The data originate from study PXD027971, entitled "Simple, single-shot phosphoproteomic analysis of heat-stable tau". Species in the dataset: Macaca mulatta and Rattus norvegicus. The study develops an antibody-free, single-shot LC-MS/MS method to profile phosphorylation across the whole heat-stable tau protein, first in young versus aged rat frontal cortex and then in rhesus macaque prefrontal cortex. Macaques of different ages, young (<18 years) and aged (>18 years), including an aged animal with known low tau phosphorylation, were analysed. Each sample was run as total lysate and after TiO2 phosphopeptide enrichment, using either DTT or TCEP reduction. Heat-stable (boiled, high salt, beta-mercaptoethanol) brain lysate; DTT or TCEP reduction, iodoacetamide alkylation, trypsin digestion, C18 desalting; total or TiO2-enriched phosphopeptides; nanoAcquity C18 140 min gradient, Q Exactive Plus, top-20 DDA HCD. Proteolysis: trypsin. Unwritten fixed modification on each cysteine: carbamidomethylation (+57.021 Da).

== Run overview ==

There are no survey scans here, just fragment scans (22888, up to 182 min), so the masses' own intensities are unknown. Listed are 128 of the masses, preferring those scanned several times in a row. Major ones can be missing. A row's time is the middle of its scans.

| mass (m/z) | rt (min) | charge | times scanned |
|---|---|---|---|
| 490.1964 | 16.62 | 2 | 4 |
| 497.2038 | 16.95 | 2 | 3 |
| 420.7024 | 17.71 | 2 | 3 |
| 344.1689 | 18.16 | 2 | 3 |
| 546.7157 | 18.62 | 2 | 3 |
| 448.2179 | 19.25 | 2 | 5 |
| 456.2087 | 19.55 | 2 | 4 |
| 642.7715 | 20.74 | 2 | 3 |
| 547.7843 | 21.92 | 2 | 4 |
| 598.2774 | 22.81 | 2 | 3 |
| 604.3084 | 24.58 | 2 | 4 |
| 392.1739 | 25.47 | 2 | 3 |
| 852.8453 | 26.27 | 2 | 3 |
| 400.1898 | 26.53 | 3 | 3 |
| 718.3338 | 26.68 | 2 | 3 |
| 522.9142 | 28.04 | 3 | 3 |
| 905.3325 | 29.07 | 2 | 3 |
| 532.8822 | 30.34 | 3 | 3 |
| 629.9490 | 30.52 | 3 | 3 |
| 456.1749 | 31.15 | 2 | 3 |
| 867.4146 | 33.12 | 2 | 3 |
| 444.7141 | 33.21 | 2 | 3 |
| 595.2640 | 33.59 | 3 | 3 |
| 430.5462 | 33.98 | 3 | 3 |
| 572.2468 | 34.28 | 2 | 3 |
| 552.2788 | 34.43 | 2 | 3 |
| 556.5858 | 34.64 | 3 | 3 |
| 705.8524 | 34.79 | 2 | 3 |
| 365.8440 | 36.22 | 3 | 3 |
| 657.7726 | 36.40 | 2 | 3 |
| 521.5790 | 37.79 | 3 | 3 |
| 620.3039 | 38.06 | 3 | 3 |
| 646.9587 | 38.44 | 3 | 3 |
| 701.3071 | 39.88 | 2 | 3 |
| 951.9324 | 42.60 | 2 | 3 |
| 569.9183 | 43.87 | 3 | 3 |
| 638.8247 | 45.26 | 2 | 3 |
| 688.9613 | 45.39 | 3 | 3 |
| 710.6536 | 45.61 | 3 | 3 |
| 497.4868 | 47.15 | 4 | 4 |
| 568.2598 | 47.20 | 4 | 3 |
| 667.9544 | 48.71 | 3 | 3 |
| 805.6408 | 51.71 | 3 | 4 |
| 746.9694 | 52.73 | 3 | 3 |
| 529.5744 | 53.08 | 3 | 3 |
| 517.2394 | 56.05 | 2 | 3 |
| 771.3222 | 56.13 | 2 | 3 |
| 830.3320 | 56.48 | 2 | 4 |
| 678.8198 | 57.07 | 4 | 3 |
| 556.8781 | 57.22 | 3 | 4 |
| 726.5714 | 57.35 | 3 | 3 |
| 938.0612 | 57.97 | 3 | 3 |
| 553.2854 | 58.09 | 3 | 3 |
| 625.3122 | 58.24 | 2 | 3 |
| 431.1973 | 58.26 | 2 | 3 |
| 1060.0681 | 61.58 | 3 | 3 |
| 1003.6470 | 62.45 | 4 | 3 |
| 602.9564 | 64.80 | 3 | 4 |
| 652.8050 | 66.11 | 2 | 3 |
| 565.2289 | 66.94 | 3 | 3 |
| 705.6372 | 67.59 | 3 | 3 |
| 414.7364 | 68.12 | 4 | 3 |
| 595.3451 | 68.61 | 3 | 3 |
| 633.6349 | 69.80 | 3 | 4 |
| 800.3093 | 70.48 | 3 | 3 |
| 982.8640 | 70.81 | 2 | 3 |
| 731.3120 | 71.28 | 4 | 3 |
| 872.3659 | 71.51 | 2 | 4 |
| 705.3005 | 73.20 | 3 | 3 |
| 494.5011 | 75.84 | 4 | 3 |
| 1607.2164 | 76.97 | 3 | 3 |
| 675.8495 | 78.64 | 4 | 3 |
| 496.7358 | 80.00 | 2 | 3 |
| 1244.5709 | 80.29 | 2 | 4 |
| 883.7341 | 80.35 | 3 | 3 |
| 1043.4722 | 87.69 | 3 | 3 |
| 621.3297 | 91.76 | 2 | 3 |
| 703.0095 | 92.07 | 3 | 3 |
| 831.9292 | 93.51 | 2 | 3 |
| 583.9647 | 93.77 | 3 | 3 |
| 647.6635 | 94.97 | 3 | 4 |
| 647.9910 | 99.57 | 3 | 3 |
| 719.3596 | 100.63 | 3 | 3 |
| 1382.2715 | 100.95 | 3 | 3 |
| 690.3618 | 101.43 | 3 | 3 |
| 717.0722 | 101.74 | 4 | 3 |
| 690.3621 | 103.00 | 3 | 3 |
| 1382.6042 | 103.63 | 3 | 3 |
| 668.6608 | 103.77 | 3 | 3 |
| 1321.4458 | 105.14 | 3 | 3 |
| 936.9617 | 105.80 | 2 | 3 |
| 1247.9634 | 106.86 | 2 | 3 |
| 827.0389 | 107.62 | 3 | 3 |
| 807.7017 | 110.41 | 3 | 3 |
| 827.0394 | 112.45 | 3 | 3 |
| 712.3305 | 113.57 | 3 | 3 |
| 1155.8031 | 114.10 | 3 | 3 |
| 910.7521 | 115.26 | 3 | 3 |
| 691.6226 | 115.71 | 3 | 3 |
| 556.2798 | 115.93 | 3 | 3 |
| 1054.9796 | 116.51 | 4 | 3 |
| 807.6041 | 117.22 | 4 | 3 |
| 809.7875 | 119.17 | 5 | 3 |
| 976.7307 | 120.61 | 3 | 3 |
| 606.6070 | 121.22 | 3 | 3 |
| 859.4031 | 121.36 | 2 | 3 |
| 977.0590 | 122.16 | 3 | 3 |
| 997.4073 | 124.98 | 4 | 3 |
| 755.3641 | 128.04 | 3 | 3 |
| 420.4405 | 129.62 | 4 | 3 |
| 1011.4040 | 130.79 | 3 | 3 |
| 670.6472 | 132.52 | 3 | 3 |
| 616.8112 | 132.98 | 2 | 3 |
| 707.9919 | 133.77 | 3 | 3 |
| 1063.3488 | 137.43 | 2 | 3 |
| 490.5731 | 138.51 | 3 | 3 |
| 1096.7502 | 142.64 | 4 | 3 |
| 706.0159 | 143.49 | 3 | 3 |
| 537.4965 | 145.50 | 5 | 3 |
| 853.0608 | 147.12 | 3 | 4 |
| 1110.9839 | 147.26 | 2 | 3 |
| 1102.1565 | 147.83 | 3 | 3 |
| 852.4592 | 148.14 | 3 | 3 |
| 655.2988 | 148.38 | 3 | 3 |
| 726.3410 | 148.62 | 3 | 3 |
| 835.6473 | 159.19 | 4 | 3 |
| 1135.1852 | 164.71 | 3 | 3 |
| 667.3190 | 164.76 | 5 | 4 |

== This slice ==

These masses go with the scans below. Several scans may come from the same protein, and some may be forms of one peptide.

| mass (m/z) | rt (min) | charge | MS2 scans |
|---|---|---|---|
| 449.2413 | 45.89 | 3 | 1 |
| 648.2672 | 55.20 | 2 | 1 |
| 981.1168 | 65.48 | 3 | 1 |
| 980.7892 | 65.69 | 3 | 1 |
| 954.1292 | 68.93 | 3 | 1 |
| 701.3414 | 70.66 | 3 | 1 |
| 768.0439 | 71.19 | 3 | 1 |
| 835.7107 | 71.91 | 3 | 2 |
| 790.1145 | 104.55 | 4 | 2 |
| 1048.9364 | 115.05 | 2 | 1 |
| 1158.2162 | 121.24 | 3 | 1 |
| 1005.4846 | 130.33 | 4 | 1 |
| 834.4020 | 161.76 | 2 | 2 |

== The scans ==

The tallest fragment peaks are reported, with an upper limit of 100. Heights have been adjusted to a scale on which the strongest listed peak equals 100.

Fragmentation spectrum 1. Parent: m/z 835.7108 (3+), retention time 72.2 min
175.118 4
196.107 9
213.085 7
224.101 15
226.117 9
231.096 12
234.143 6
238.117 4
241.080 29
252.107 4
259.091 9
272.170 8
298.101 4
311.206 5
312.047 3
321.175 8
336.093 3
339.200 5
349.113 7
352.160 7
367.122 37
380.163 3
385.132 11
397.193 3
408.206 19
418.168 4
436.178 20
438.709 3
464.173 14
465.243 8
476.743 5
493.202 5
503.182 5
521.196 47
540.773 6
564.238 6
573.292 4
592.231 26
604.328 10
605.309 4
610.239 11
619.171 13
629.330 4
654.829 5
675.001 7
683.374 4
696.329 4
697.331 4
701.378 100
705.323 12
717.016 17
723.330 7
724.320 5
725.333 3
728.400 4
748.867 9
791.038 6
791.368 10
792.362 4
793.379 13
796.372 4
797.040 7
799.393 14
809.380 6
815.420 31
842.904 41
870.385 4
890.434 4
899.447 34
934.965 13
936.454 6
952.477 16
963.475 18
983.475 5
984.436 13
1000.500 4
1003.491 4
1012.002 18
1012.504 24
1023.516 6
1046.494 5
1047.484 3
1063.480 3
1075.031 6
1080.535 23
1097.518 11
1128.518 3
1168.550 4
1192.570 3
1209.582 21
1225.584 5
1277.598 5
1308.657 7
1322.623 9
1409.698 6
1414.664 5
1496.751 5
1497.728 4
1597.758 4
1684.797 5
Peak labels:
234.143 → y(2)
321.175 → y(3)
408.206 → y(4)
604.328 → y(6)
701.378 → y(7)
815.420 → y(8)
952.477 → y(9)
476.743 → y(9)^2
1023.516 → y(10)
1080.535 → y(11)
540.773 → y(11)^2
1209.582 → y(12)
1308.657 → y(13)
654.829 → y(13)^2
1409.698 → y(14)
748.867 → y(15)^2
1597.758 → y(16)
799.393 → y(16)^2
1684.797 → y(17)
842.904 → y(17)^2
899.447 → y(18)^2
934.965 → y(19)^2
963.475 → y(20)^2
1012.002 → y(21)^2
259.091 → b(2)
683.374 → y(7)-H2O
890.434 → y(18)-H2O^2
1003.491 → y(21)-NH3^2
1075.031 → y(23)-H3PO4^2
241.080 → b(2)-H2O
298.101 → b(3)-H2O
385.132 → b(4)-H3PO4
619.171 → b(6)-H2O
610.239 → b(7)-H3PO4
723.330 → b(8)-H3PO4
231.096 → a(2)
226.117 → int. PGA
252.107 → int. HN
339.200 → int. PGAL
380.163 → int. GAHN
1012.504 → y(21)^2+i
Candidates, best first:
* EEGS(ph)PGALSTSTVEGAHNPPVSSSK 0.99
Protein: Synergin gamma (Synrg, Q9JKC9, Rattus norvegicus)

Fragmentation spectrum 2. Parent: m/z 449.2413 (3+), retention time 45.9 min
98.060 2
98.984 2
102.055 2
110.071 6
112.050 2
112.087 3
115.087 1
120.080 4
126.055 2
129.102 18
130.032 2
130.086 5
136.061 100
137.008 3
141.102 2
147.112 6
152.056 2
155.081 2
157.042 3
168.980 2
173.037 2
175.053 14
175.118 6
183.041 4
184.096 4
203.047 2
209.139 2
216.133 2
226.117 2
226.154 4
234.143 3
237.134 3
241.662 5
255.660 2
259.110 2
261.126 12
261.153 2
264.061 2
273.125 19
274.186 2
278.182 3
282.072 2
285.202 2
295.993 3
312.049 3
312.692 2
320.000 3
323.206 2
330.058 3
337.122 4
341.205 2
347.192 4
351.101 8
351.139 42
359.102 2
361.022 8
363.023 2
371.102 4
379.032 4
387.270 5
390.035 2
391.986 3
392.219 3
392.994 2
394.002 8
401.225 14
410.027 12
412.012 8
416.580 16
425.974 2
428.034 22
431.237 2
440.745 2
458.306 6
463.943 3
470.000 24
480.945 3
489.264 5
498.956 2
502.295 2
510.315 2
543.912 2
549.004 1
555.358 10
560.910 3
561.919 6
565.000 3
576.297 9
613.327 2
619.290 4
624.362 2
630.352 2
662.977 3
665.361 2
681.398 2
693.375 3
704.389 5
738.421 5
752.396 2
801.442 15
Peak labels:
175.118 → y(1)
274.186 → y(2)
387.270 → y(3)
458.306 → y(4)
555.358 → y(5)
278.182 → y(5)^2
285.202 → b(2)
510.315 → b(5)
255.660 → b(5)^2
312.692 → y(6)-H3PO4^2
681.398 → y(7)-H3PO4
341.205 → y(7)-H3PO4^2
738.421 → y(8)-H3PO4
693.375 → b(8)-H3PO4
347.192 → b(8)-H3PO4^2
431.237 → b(10)-H3PO4^2
416.580 → precursor-H3PO4^3
112.087 → Imm-R-NH3
Candidates, best first:
* RKPGAGGS(ph)PALVR 0.90
Protein: MAP7 domain-containing protein 1 (Map7d1, A0A8I5ZM56, Rattus norvegicus)

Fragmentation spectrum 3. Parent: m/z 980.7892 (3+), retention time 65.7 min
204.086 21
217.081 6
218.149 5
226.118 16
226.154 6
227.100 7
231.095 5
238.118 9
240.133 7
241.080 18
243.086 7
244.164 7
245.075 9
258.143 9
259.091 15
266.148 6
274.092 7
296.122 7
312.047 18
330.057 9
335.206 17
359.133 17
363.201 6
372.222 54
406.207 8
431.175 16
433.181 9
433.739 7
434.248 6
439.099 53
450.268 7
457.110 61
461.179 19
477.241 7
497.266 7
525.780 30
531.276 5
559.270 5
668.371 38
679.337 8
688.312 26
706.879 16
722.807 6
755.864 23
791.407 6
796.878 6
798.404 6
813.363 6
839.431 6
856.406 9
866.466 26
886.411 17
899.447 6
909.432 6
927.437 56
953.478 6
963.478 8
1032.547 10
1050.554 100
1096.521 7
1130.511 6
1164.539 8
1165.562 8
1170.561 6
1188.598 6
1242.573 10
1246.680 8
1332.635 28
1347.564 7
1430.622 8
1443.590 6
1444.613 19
Peak labels:
372.222 → y(3)
668.371 → y(6)
866.466 → y(8)
433.739 → y(8)^2
1050.554 → y(10)
525.780 → y(10)^2
1246.680 → y(12)
755.864 → y(14)^2
431.175 → b(4)
559.270 → b(5)
688.312 → b(6)
856.406 → b(8)
927.437 → b(9)
1430.622 → b(14)
258.143 → y(2)-NH3
1032.547 → y(10)-H2O
706.879 → y(14)-H3PO4^2
909.432 → b(9)-H2O
1164.539 → b(12)-H3PO4
1332.635 → b(14)-H3PO4
531.276 → a(5)
899.447 → a(9)
226.118 → int. QP
227.100 → int. EP
231.095 → int. EE-CO
240.133 → int. PAA
241.080 → int. EE-H2O
259.091 → int. EE
266.148 → int. PAP
461.179 → int. PS(ph)PV
Candidates, best first:
* TAEEKEPAAPAS(ph)PAPS(ph)PVPSPTPAQPQK 0.90
Protein: MAP7 domain-containing protein 1 (Map7d1, A0A8I5ZM56, Rattus norvegicus)

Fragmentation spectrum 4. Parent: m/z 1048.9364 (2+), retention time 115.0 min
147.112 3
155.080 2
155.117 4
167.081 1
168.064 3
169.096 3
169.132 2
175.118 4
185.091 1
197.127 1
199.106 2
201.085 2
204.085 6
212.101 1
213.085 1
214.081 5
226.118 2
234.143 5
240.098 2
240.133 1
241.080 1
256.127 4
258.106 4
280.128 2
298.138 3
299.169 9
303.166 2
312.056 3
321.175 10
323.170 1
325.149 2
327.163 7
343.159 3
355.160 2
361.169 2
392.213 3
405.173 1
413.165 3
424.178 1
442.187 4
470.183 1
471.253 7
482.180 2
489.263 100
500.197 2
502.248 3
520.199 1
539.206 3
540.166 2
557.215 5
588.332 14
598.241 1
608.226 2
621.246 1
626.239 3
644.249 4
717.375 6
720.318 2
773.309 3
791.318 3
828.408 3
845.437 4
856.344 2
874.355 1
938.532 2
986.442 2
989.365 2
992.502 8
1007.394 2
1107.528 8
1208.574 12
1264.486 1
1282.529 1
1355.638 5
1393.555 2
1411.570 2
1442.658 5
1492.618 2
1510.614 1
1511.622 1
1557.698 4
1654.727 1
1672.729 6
Peak labels:
147.112 → y(1)
234.143 → y(2)
321.175 → y(3)
392.213 → y(4)
489.263 → y(5)
588.332 → y(6)
717.375 → y(7)
845.437 → y(8)
992.502 → y(9)
1107.528 → y(10)
1208.574 → y(11)
1355.638 → y(12)
1442.658 → y(13)
1557.698 → y(14)
1672.729 → y(15)
312.056 → b(3)
540.166 → b(5)
303.166 → y(3)-H2O
471.253 → y(5)-H2O
828.408 → y(8)-NH3
1654.727 → y(15)-H2O
214.081 → b(3)-H3PO4
327.163 → b(4)-H3PO4
442.187 → b(5)-H3PO4
557.215 → b(6)-H3PO4
644.249 → b(7)-H3PO4
791.318 → b(8)-H3PO4
1007.394 → b(10)-H3PO4
1282.529 → b(12)-H3PO4
1411.570 → b(13)-H3PO4
1510.614 → b(14)-H3PO4
169.096 → int. PA
169.132 → int. VP-CO
197.127 → int. VP
240.098 → int. QE-H2O
256.127 → int. PAS
258.106 → int. QE
343.159 → int. PASS
405.173 → int. FQE
520.199 → int. DFQE
1511.622 → b(14)-H3PO4+i
Candidates, best first:
* SGS(ph)IDDSFTDFQEVPASSK 0.75
* S(ph)GSIDDSFTDFQEVPASSK 0.20
These differ only in where the modification sits.
Protein: Synergin gamma (Synrg, Q9JKC9, Rattus norvegicus)

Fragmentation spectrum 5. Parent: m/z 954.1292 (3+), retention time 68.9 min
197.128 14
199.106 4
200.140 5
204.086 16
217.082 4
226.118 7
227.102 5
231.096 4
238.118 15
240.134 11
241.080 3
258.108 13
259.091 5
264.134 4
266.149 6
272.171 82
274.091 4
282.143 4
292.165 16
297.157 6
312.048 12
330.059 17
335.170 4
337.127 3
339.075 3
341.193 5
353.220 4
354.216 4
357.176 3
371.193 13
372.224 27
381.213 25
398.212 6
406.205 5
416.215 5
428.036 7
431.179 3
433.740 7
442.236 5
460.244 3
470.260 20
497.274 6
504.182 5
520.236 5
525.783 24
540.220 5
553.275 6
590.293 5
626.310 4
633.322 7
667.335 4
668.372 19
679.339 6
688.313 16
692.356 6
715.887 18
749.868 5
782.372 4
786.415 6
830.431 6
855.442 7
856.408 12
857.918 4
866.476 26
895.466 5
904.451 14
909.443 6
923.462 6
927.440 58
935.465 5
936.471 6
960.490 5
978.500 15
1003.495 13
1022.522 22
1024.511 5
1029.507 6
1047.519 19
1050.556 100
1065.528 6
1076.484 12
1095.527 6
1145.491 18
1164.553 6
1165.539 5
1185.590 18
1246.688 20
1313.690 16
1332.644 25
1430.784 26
Against scan 3, this peptide measures about 79.98 Da lighter. Shared peaks include scan 3's b(9), y(3), y(6), y(8), y(8)^2, y(10), y(10)^2 and y(12). Moved by the same mass, divided by the ion's charge: scan 3's y(14)^2 to 715.887.
Peak labels:
372.224 → y(3)
668.372 → y(6)
866.476 → y(8)
433.740 → y(8)^2
1050.556 → y(10)
525.783 → y(10)^2
1246.688 → y(12)
1430.784 → y(14)
715.887 → y(14)^2
431.179 → b(4)
688.313 → b(6)
856.408 → b(8)
927.440 → b(9)
1024.511 → b(10)
1095.527 → b(11)
354.216 → y(3)-H2O
936.471 → y(9)-NH3
1029.507 → y(21)-H2O^2
909.443 → b(9)-H2O
1164.553 → b(12)-H3PO4
1332.644 → b(14)-H3PO4
240.134 → int. PAA
264.134 → int. PSP-H2O
266.149 → int. PAP
282.143 → int. PSP
297.157 → int. PAQ
381.213 → int. PSPV
504.182 → int. PAS(ph)PA
Candidates, best first:
* TAEEKEPAAPAS(ph)PAPSPVPSPTPAQPQK 0.90
Protein: MAP7 domain-containing protein 1 (Map7d1, A0A8I5ZM56, Rattus norvegicus)

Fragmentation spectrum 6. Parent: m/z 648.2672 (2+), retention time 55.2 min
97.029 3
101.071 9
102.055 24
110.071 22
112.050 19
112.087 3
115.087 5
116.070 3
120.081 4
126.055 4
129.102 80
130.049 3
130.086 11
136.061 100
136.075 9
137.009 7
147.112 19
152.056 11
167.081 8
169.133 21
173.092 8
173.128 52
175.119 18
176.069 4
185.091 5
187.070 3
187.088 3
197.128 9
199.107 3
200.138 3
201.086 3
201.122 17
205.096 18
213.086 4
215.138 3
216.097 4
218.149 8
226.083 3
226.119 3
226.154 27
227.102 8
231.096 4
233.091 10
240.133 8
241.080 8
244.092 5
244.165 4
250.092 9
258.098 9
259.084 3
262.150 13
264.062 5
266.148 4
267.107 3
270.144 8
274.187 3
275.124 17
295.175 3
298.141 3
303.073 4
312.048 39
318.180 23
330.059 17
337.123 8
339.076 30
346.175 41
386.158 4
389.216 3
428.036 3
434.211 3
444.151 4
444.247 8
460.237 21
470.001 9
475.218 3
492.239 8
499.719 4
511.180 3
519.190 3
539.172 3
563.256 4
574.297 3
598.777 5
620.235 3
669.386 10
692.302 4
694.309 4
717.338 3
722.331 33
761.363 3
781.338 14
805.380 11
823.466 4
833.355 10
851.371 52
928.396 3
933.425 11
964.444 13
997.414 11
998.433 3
Peak labels:
175.119 → y(1)
262.150 → y(2)
492.239 → y(4)
722.331 → y(6)
851.371 → y(7)
964.444 → y(8)
444.151 → b(3)
833.355 → y(7)-H2O
233.091 → b(2)-H3PO4
346.175 → b(3)-H3PO4
475.218 → b(4)-H3PO4
303.073 → a(2)
598.777 → precursor-H3PO4^2
102.055 → Imm-E
112.087 → Imm-R-NH3
136.075 → Imm-Y
Candidates, best first:
* S(ph)YIETETESR picked at isotope +1 0.85
* other 0.15
Protein: Ankyrin 2 (Ank2, F1M9N9, Rattus norvegicus)

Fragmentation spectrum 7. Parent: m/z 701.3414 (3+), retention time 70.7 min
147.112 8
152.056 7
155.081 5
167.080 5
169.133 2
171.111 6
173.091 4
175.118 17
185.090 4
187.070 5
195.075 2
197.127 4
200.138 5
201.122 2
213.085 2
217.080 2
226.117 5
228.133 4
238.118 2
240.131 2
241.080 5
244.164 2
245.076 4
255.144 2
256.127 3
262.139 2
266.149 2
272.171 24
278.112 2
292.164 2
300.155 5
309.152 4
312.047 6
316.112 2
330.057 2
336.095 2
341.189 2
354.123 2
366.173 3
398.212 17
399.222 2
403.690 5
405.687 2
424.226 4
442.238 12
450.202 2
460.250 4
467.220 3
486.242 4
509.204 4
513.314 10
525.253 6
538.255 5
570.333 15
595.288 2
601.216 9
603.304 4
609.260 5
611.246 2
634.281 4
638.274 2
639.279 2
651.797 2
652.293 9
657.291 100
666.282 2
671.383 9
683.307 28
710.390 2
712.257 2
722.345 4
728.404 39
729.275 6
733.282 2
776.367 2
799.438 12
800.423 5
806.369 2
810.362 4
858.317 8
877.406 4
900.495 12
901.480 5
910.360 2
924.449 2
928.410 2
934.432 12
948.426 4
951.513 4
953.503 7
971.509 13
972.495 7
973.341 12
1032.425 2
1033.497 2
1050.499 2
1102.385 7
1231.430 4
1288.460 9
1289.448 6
Peak labels:
175.118 → y(1)
513.314 → y(5)
570.333 → y(6)
671.383 → y(7)
728.404 → y(8)
799.438 → y(9)
900.495 → y(10)
971.509 → y(11)
336.095 → b(3)
1032.425 → b(13)
710.390 → y(8)-H2O
442.238 → y(10)-NH3^2
953.503 → y(11)-H2O
238.118 → b(3)-H3PO4
309.152 → b(4)-H3PO4
366.173 → b(5)-H3PO4
467.220 → b(6)-H3PO4
538.255 → b(7)-H3PO4
595.288 → b(8)-H3PO4
652.293 → b(9)-H3PO4
806.369 → b(11)-H3PO4
877.406 → b(12)-H3PO4
934.432 → b(13)-H3PO4
1033.497 → b(14)-H3PO4
226.117 → int. PAG
228.133 → int. AGV
256.127 → int. TGP
Candidates, best first:
* AS(ph)PAGTAGGPGAGVATAGTGPVAAR 0.85
* ASPAGT(ph)AGGPGAGVATAGTGPVAAR 0.10
These differ only in where the modification sits.
Protein: Transcription initiation factor TFIID subunit 10 (Taf10, A6I7M8, Rattus norvegicus)

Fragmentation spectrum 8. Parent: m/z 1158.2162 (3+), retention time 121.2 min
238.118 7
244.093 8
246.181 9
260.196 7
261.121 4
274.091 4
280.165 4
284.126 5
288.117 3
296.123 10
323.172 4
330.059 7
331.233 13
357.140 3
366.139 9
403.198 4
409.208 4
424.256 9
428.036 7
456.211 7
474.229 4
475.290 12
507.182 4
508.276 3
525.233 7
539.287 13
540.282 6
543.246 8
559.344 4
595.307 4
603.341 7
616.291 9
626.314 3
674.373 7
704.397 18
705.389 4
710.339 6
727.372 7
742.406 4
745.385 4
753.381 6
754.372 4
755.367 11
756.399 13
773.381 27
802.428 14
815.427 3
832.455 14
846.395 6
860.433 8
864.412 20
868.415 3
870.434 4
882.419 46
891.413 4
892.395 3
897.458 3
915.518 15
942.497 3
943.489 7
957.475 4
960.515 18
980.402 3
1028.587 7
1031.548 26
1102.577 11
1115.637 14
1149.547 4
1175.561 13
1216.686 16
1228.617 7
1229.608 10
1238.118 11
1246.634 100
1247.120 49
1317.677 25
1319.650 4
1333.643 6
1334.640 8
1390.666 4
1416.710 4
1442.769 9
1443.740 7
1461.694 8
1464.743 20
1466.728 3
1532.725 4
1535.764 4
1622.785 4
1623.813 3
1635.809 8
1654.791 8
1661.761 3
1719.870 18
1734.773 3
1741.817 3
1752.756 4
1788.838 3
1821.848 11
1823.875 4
Peak labels:
246.181 → y(2)
475.290 → y(4)
603.341 → y(5)
704.397 → y(6)
832.455 → y(7)
960.515 → y(8)
1031.548 → y(9)
1102.577 → y(10)
1246.634 → y(12)
1317.677 → y(13)
1464.743 → y(14)
1535.764 → y(15)
1622.785 → y(16)
1719.870 → y(17)
860.433 → y(17)^2
288.117 → b(3)
980.402 → b(9)
1752.756 → b(16)
815.427 → y(7)-NH3
942.497 → y(8)-H2O
943.489 → y(8)-NH3
1228.617 → y(12)-H2O
1229.608 → y(12)-NH3
1238.118 → y(24)-NH3^2
357.140 → b(4)-H2O
456.211 → b(5)-H2O
543.246 → b(6)-H3PO4
753.381 → b(8)-H3PO4
882.419 → b(9)-H3PO4
754.372 → b(15)-H3PO4^2
1654.791 → b(16)-H3PO4
1734.773 → b(16)-H2O
403.198 → int. FPSA
424.256 → int. PPTK
507.182 → int. S(ph)PLE
626.314 → int. PPTKDS
Candidates, best first:
* TADSVS(ph)PLEPPTKDSFPSAFASGAAQQTQTQVK picked at isotope +1 0.80
* TADS(ph)VSPLEPPTKDSFPSAFASGAAQQTQTQVK picked at isotope +1 0.15
These differ only in where the modification sits.
Protein: Synergin gamma (Synrg, Q9JKC9, Rattus norvegicus)

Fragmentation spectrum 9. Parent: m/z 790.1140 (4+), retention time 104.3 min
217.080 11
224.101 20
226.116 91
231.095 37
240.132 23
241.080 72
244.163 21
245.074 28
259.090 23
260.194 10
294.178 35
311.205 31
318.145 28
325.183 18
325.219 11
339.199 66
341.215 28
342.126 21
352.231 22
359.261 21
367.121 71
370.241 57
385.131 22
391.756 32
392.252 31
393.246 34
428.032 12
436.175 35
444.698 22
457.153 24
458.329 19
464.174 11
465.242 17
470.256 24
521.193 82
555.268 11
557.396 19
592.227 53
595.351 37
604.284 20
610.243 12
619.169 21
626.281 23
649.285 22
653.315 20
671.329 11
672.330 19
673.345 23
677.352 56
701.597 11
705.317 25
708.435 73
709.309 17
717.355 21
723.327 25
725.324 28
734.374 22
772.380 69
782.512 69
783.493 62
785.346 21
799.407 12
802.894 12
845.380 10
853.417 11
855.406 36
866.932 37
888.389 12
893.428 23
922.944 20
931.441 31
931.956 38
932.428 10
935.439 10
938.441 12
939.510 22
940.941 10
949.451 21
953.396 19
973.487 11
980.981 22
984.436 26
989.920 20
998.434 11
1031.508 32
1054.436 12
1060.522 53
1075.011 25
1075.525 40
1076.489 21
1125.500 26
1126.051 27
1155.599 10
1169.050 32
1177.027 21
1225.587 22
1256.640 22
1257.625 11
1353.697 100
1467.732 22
Compared with scan 1, this peptide measures about 652.32 Da heavier. The peaks in common include scan 1's b(2). Moved by the same mass: that scan's y(3) to 973.487 (y(8) here), y(4) to 1060.522 (y(9) here), y(6) to 1256.640 (y(11) here), y(7) to 1353.697 (y(12) here), y(8) to 1467.732 (y(13) here).
Peak labels:
294.178 → y(2)
393.246 → y(3)
671.329 → y(5)
973.487 → y(8)
1060.522 → y(9)
1256.640 → y(11)
1353.697 → y(12)
677.352 → y(12)^2
1467.732 → y(13)
734.374 → y(13)^2
802.894 → y(14)^2
866.932 → y(16)^2
931.441 → y(17)^2
980.981 → y(18)^2
1031.508 → y(19)^2
1075.011 → y(20)^2
1169.050 → y(22)^2
1225.587 → y(23)^2
259.090 → b(2)
653.315 → y(5)-H2O
922.944 → y(17)-NH3^2
241.080 → b(2)-H2O
385.131 → b(4)-H3PO4
619.169 → b(6)-H2O
610.243 → b(7)-H3PO4
723.327 → b(8)-H3PO4
998.434 → b(11)-H3PO4
231.095 → a(2)
226.116 → int. PGA
339.199 → int. PGAL
555.268 → int. PPVSSS
Candidates, best first:
* EEGS(ph)PGALSTSTVEGAHNPPVSSSKYDVFK 0.95
Protein: Synergin gamma (Synrg, Q9JKC9, Rattus norvegicus)

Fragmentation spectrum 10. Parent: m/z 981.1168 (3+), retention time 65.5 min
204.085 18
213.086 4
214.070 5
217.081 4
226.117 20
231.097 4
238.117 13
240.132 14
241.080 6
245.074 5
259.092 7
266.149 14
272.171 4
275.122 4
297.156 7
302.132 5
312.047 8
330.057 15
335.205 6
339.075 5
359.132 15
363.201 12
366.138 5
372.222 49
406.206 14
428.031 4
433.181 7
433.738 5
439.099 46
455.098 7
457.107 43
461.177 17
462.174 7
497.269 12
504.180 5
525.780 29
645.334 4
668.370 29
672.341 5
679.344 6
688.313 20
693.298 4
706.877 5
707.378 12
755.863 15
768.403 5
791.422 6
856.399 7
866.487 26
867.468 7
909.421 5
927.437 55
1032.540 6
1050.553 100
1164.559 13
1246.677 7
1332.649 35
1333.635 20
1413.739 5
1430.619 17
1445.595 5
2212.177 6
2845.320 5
Peak labels:
372.222 → y(3)
668.370 → y(6)
433.738 → y(8)^2
1050.553 → y(10)
525.780 → y(10)^2
1246.677 → y(12)
755.863 → y(14)^2
302.132 → b(3)
688.313 → b(6)
856.399 → b(8)
927.437 → b(9)
1430.619 → b(14)
1032.540 → y(10)-H2O
706.877 → y(14)-H3PO4^2
909.421 → b(9)-H2O
1164.559 → b(12)-H3PO4
1332.649 → b(14)-H3PO4
226.117 → int. QP
231.097 → int. EE-CO
240.132 → int. PAA
241.080 → int. EE-H2O
259.092 → int. EE
266.149 → int. PAP
297.156 → int. PAQ
461.177 → int. PS(ph)PV
504.180 → int. PAS(ph)PA
707.378 → y(14)-H3PO4^2+i
Candidates, best first:
* TAEEKEPAAPAS(ph)PAPS(ph)PVPSPTPAQPQK picked at isotope +1 0.90
Protein: MAP7 domain-containing protein 1 (Map7d1, A0A8I5ZM56, Rattus norvegicus)

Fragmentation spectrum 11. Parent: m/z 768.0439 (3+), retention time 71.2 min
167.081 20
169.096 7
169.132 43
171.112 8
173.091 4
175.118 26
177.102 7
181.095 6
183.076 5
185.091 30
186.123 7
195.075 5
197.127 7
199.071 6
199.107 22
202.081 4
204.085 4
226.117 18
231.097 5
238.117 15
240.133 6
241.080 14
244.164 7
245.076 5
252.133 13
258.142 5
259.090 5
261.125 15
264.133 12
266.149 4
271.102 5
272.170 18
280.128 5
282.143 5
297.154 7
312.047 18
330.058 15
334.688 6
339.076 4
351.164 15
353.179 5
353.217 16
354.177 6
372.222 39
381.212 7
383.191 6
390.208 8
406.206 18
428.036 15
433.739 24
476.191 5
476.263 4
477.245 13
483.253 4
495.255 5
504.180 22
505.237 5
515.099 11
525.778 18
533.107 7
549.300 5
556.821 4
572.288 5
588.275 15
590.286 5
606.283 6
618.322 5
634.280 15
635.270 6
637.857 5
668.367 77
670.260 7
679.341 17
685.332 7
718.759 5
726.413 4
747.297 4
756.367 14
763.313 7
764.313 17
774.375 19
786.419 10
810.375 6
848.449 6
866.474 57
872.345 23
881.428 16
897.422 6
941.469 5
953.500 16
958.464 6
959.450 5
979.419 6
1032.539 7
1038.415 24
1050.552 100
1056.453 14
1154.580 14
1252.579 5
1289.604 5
Relative to scan 5, this peptide measures about 558.26 Da lighter. Shared peaks include scan 5's y(3), y(6), y(8), y(8)^2, y(10) and y(10)^2.
Peak labels:
372.222 → y(3)
668.367 → y(6)
334.688 → y(6)^2
866.474 → y(8)
433.739 → y(8)^2
953.500 → y(9)
477.245 → y(9)^2
1050.552 → y(10)
525.778 → y(10)^2
872.345 → b(9)
1056.453 → b(11)
258.142 → y(2)-NH3
483.253 → y(4)-NH3
848.449 → y(8)-H2O
1032.539 → y(10)-H2O
280.128 → b(3)-H2O
351.164 → b(4)-H2O
606.283 → b(7)-H3PO4
774.375 → b(9)-H3PO4
958.464 → b(11)-H3PO4
1038.415 → b(11)-H2O
1154.580 → b(13)-H3PO4
199.107 → a(2)
167.081 → int. PS-H2O
169.096 → int. PA
169.132 → int. PV-CO
185.091 → int. PS
197.127 → int. PV
226.117 → int. QP
240.133 → int. PAA
264.133 → int. PSP-H2O
266.149 → int. PAP
282.143 → int. PSP
297.154 → int. PAQ
353.179 → int. PAPS
354.177 → int. QPQ
381.212 → int. PSPV
383.191 → int. PSPT
495.255 → int. PTPAQ
504.180 → int. PAS(ph)PA
549.300 → int. PAPSPV
Candidates, best first:
* EPAAPAS(ph)PAPSPVPSPTPAQPQK 0.75
* EPAAPASPAPS(ph)PVPSPTPAQPQK 0.10
These differ only in where the modification sits.
Protein: MAP7 domain-containing protein 1 (Map7d1, A0A8I5ZM56, Rattus norvegicus)

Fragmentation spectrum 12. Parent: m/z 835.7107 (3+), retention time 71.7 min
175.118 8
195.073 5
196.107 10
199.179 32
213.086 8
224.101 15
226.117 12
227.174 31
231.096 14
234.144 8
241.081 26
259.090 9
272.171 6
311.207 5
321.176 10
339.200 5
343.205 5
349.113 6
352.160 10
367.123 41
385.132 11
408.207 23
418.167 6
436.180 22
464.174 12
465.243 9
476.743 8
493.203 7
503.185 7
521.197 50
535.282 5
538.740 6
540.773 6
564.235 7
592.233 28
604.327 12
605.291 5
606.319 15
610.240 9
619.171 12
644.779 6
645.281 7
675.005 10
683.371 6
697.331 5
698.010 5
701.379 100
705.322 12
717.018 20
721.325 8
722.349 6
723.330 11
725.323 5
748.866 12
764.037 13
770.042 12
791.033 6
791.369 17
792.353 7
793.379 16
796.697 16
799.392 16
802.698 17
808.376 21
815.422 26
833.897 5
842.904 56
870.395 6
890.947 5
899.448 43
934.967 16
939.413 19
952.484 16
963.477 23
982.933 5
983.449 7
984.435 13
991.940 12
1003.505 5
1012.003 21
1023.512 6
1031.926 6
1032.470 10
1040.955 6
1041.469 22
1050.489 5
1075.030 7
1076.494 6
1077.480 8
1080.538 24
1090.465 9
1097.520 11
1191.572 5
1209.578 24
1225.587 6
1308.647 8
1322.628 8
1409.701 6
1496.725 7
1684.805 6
The same precursor as scan 1. Recurring here: scan 1's y(15)^2, y(16)^2, y(17), y(17)^2, y(18)^2, y(19)^2, y(20)^2 and y(21)^2.
Peak labels:
234.144 → y(2)
321.176 → y(3)
408.207 → y(4)
604.327 → y(6)
701.379 → y(7)
815.422 → y(8)
952.484 → y(9)
476.743 → y(9)^2
1023.512 → y(10)
1080.538 → y(11)
540.773 → y(11)^2
1209.578 → y(12)
605.291 → y(12)^2
1308.647 → y(13)
1409.701 → y(14)
1496.725 → y(15)
748.866 → y(15)^2
799.392 → y(16)^2
1684.805 → y(17)
842.904 → y(17)^2
899.448 → y(18)^2
934.967 → y(19)^2
963.477 → y(20)^2
1012.003 → y(21)^2
259.090 → b(2)
683.371 → y(7)-H2O
1191.572 → y(12)-H2O
833.897 → y(17)-H2O^2
1075.030 → y(23)-H3PO4^2
241.081 → b(2)-H2O
385.132 → b(4)-H3PO4
619.171 → b(6)-H2O
610.240 → b(7)-H3PO4
723.330 → b(8)-H3PO4
231.096 → a(2)
226.117 → int. PGA
339.200 → int. PGAL
Candidates, best first:
* EEGS(ph)PGALSTSTVEGAHNPPVSSSK 0.99
Protein: Synergin gamma (Synrg, Q9JKC9, Rattus norvegicus)

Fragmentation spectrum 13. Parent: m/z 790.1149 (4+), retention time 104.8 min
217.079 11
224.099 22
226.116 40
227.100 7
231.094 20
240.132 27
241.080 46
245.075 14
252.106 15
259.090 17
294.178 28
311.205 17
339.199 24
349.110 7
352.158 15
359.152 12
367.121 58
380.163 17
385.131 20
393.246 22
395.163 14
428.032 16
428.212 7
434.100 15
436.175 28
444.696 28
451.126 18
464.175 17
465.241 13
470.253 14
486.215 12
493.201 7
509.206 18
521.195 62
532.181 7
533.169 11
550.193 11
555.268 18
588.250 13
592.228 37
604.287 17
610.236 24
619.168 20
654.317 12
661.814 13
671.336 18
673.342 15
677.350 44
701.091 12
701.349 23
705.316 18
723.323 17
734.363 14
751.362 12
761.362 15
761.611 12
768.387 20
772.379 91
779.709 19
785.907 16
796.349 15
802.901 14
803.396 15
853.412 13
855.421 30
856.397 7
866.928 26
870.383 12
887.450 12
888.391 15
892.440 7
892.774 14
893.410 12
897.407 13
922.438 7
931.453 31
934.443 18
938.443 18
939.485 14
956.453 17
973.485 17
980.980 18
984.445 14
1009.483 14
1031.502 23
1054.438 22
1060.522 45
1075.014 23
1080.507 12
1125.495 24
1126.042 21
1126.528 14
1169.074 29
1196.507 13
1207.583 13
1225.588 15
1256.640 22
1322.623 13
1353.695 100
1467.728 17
The same precursor as scan 9. Recurring here: scan 9's y(14)^2, y(16)^2, y(17)^2, y(18)^2, y(19)^2, y(20)^2, y(22)^2 and y(23)^2.
Peak labels:
294.178 → y(2)
393.246 → y(3)
671.336 → y(5)
973.485 → y(8)
1060.522 → y(9)
1256.640 → y(11)
1353.695 → y(12)
677.350 → y(12)^2
1467.728 → y(13)
734.363 → y(13)^2
802.901 → y(14)^2
866.928 → y(16)^2
931.453 → y(17)^2
980.980 → y(18)^2
654.317 → y(18)^3
1031.502 → y(19)^2
1075.014 → y(20)^2
1169.074 → y(22)^2
779.709 → y(22)^3
1225.588 → y(23)^2
892.440 → y(26)^3
259.090 → b(2)
956.453 → y(8)-NH3
922.438 → y(17)-H2O^2
241.080 → b(2)-H2O
385.131 → b(4)-H3PO4
619.168 → b(6)-H2O
610.236 → b(7)-H3PO4
723.323 → b(8)-H3PO4
231.094 → a(2)
226.116 → int. PGA
339.199 → int. PGAL
380.163 → int. GAHN
395.163 → int. EGAH
555.268 → int. PPVSSS
803.396 → y(14)^2+i
892.774 → y(26)^3+i
Candidates, best first:
* EEGS(ph)PGALSTSTVEGAHNPPVSSSKYDVFK 0.95
Protein: Synergin gamma (Synrg, Q9JKC9, Rattus norvegicus)

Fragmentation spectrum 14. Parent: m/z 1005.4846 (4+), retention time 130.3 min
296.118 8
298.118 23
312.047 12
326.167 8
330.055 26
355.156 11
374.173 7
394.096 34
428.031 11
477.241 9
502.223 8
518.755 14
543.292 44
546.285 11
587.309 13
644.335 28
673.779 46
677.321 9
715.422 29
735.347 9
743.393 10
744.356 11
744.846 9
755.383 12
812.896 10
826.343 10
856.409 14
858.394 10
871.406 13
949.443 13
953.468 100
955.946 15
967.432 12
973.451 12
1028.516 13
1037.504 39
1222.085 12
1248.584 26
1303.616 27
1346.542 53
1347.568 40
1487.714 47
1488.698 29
Peak labels:
543.292 → y(5)
644.335 → y(6)
856.409 → y(8)
953.468 → y(9)
477.241 → y(9)^2
1346.542 → y(12)
673.779 → y(12)^2
1303.616 → b(12)
1487.714 → b(14)
744.356 → b(14)^2
1037.504 → b(20)^2
518.755 → y(10)-H3PO4^2
1248.584 → y(12)-H3PO4
735.347 → b(14)-H2O^2
1028.516 → b(20)-H2O^2
1222.085 → b(24)-NH3^2
355.156 → int. PQE
394.096 → int. PDT(ph)
Candidates, best first:
* IPQEPRPSPEGDPSPPPPPTPMSALVPDT(ph)PPDTPPAMK picked at isotope +1 0.60
* other 0.40
Protein: MAP7 domain-containing protein 1 (Map7d1, A0A8I5ZM56, Rattus norvegicus), if the peptide is right

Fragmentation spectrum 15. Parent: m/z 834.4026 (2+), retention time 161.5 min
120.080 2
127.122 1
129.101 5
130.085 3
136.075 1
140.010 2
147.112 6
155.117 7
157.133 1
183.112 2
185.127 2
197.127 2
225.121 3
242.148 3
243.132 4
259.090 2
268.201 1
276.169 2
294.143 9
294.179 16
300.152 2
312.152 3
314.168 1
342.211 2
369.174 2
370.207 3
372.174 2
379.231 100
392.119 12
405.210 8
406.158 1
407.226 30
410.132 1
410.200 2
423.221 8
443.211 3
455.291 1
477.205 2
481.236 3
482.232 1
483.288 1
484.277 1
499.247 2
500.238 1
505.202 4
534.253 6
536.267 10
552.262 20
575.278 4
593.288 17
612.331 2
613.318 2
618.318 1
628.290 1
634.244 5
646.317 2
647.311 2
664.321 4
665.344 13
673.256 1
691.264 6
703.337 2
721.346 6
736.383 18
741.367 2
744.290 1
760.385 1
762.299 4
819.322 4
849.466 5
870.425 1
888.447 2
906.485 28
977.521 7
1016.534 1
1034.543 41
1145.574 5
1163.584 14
Peak labels:
147.112 → y(1)
294.179 → y(2)
423.221 → y(3)
552.262 → y(4)
665.344 → y(5)
736.383 → y(6)
849.466 → y(7)
906.485 → y(8)
977.521 → y(9)
1034.543 → y(10)
1163.584 → y(11)
225.121 → b(2)
392.119 → b(3)
505.202 → b(4)
634.244 → b(5)
691.264 → b(6)
762.299 → b(7)
819.322 → b(8)
129.101 → y(1)-H2O
130.085 → y(1)-NH3
276.169 → y(2)-H2O
405.210 → y(3)-H2O
534.253 → y(4)-H2O
1016.534 → y(10)-H2O
1145.574 → y(11)-H2O
294.143 → b(3)-H3PO4
407.226 → b(4)-H3PO4
536.267 → b(5)-H3PO4
593.288 → b(6)-H3PO4
673.256 → b(6)-H2O
664.321 → b(7)-H3PO4
744.290 → b(7)-H2O
721.346 → b(8)-H3PO4
197.127 → a(2)
477.205 → a(4)
157.133 → int. LA-CO
185.127 → int. LA
242.148 → int. AGL
243.132 → int. LE
259.090 → int. EE
300.152 → int. LEG
314.168 → int. AIE
372.174 → int. IEE
406.158 → int. EEF
410.132 → int. S(ph)LE
443.211 → int. AIEE
120.080 → Imm-F
Candidates, best first:
* (pyro)-QLS(ph)LEGAGLAIEEFK 0.99
Protein: Synergin gamma (Synrg, Q9JKC9, Rattus norvegicus)

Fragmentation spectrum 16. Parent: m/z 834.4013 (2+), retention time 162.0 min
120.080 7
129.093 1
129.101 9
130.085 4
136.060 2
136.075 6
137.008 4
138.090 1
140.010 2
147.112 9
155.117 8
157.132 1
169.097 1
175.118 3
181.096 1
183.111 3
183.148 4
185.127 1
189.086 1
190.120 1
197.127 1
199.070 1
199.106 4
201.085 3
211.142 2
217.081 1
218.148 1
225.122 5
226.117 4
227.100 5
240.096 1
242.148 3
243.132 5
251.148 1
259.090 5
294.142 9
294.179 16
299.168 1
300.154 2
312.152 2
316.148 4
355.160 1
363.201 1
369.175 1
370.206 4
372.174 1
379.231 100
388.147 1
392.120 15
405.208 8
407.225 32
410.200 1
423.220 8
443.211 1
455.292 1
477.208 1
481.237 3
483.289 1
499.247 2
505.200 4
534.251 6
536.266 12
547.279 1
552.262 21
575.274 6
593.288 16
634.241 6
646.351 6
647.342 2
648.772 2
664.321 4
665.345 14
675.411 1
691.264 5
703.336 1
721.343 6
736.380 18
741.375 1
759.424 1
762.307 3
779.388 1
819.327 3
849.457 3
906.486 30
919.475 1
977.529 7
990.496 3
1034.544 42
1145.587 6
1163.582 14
The same precursor as scan 15. Shared peaks include scan 15's y(4), y(5), y(6), y(7), y(8), y(9), y(10) and y(11).
Peak labels:
147.112 → y(1)
294.179 → y(2)
423.220 → y(3)
552.262 → y(4)
665.345 → y(5)
736.380 → y(6)
849.457 → y(7)
906.486 → y(8)
977.529 → y(9)
1034.544 → y(10)
1163.582 → y(11)
225.122 → b(2)
392.120 → b(3)
505.200 → b(4)
634.241 → b(5)
691.264 → b(6)
762.307 → b(7)
819.327 → b(8)
129.101 → y(1)-H2O
130.085 → y(1)-NH3
405.208 → y(3)-H2O
534.251 → y(4)-H2O
647.342 → y(5)-H2O
1145.587 → y(11)-H2O
294.142 → b(3)-H3PO4
407.225 → b(4)-H3PO4
536.266 → b(5)-H3PO4
593.288 → b(6)-H3PO4
664.321 → b(7)-H3PO4
721.343 → b(8)-H3PO4
197.127 → a(2)
477.208 → a(4)
157.132 → int. LA-CO
185.127 → int. LA
242.148 → int. AGL
243.132 → int. LE
259.090 → int. EE
299.168 → int. GAGL
300.154 → int. LEG
372.174 → int. IEE
443.211 → int. AIEE
120.080 → Imm-F
Candidates, best first:
* (pyro)-QLS(ph)LEGAGLAIEEFK 0.99
Protein: Synergin gamma (Synrg, Q9JKC9, Rattus norvegicus)

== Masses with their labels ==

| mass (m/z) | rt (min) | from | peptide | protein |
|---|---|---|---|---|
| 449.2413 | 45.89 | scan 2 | RKPGAGGS(ph)PALVR | Map7d1 |
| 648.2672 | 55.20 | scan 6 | S(ph)YIETETESR picked at isotope +1 | Ank2 |
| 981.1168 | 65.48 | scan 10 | TAEEKEPAAPAS(ph)PAPS(ph)PVPSPTPAQPQK picked at isotope +1 | Map7d1 |
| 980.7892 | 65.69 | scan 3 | TAEEKEPAAPAS(ph)PAPS(ph)PVPSPTPAQPQK | Map7d1 |
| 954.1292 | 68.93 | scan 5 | TAEEKEPAAPAS(ph)PAPSPVPSPTPAQPQK | Map7d1 |
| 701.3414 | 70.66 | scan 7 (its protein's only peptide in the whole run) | AS(ph)PAGTAGGPGAGVATAGTGPVAAR (site uncertain) | Taf10 (rests on one peptide) |
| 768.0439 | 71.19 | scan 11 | EPAAPAS(ph)PAPSPVPSPTPAQPQK (site uncertain) | Map7d1 |
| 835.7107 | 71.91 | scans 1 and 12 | EEGS(ph)PGALSTSTVEGAHNPPVSSSK | Synrg |
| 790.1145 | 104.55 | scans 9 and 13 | EEGS(ph)PGALSTSTVEGAHNPPVSSSKYDVFK | Synrg |
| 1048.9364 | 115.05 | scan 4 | SGS(ph)IDDSFTDFQEVPASSK (site uncertain) | Synrg |
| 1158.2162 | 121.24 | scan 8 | TADSVS(ph)PLEPPTKDSFPSAFASGAAQQTQTQVK picked at isotope +1 (site uncertain) | Synrg |
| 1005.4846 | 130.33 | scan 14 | IPQEPRPSPEGDPSPPPPPTPMSALVPDT(ph)PPDTPPAMK picked at isotope +1 (uncertain) | Map7d1, if the peptide is right |
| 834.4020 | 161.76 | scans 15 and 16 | (pyro)-QLS(ph)LEGAGLAIEEFK | Synrg |

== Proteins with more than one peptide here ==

- Scans 1, 4, 8, 9, 12, 13, 15 and 16: 5 peptides of Synergin gamma (Synrg, Q9JKC9, Rattus norvegicus). These scans cover residues 565-583, 671-703 and 812-856 of its 1329 residues.
- Scans 2, 3, 5, 10 and 11: 3 peptides of MAP7 domain-containing protein 1 (Map7d1, A0A8I5ZM56, Rattus norvegicus). These scans cover residues 394-406 and 533-560 of its 849 residues. Scan 14 may belong here too.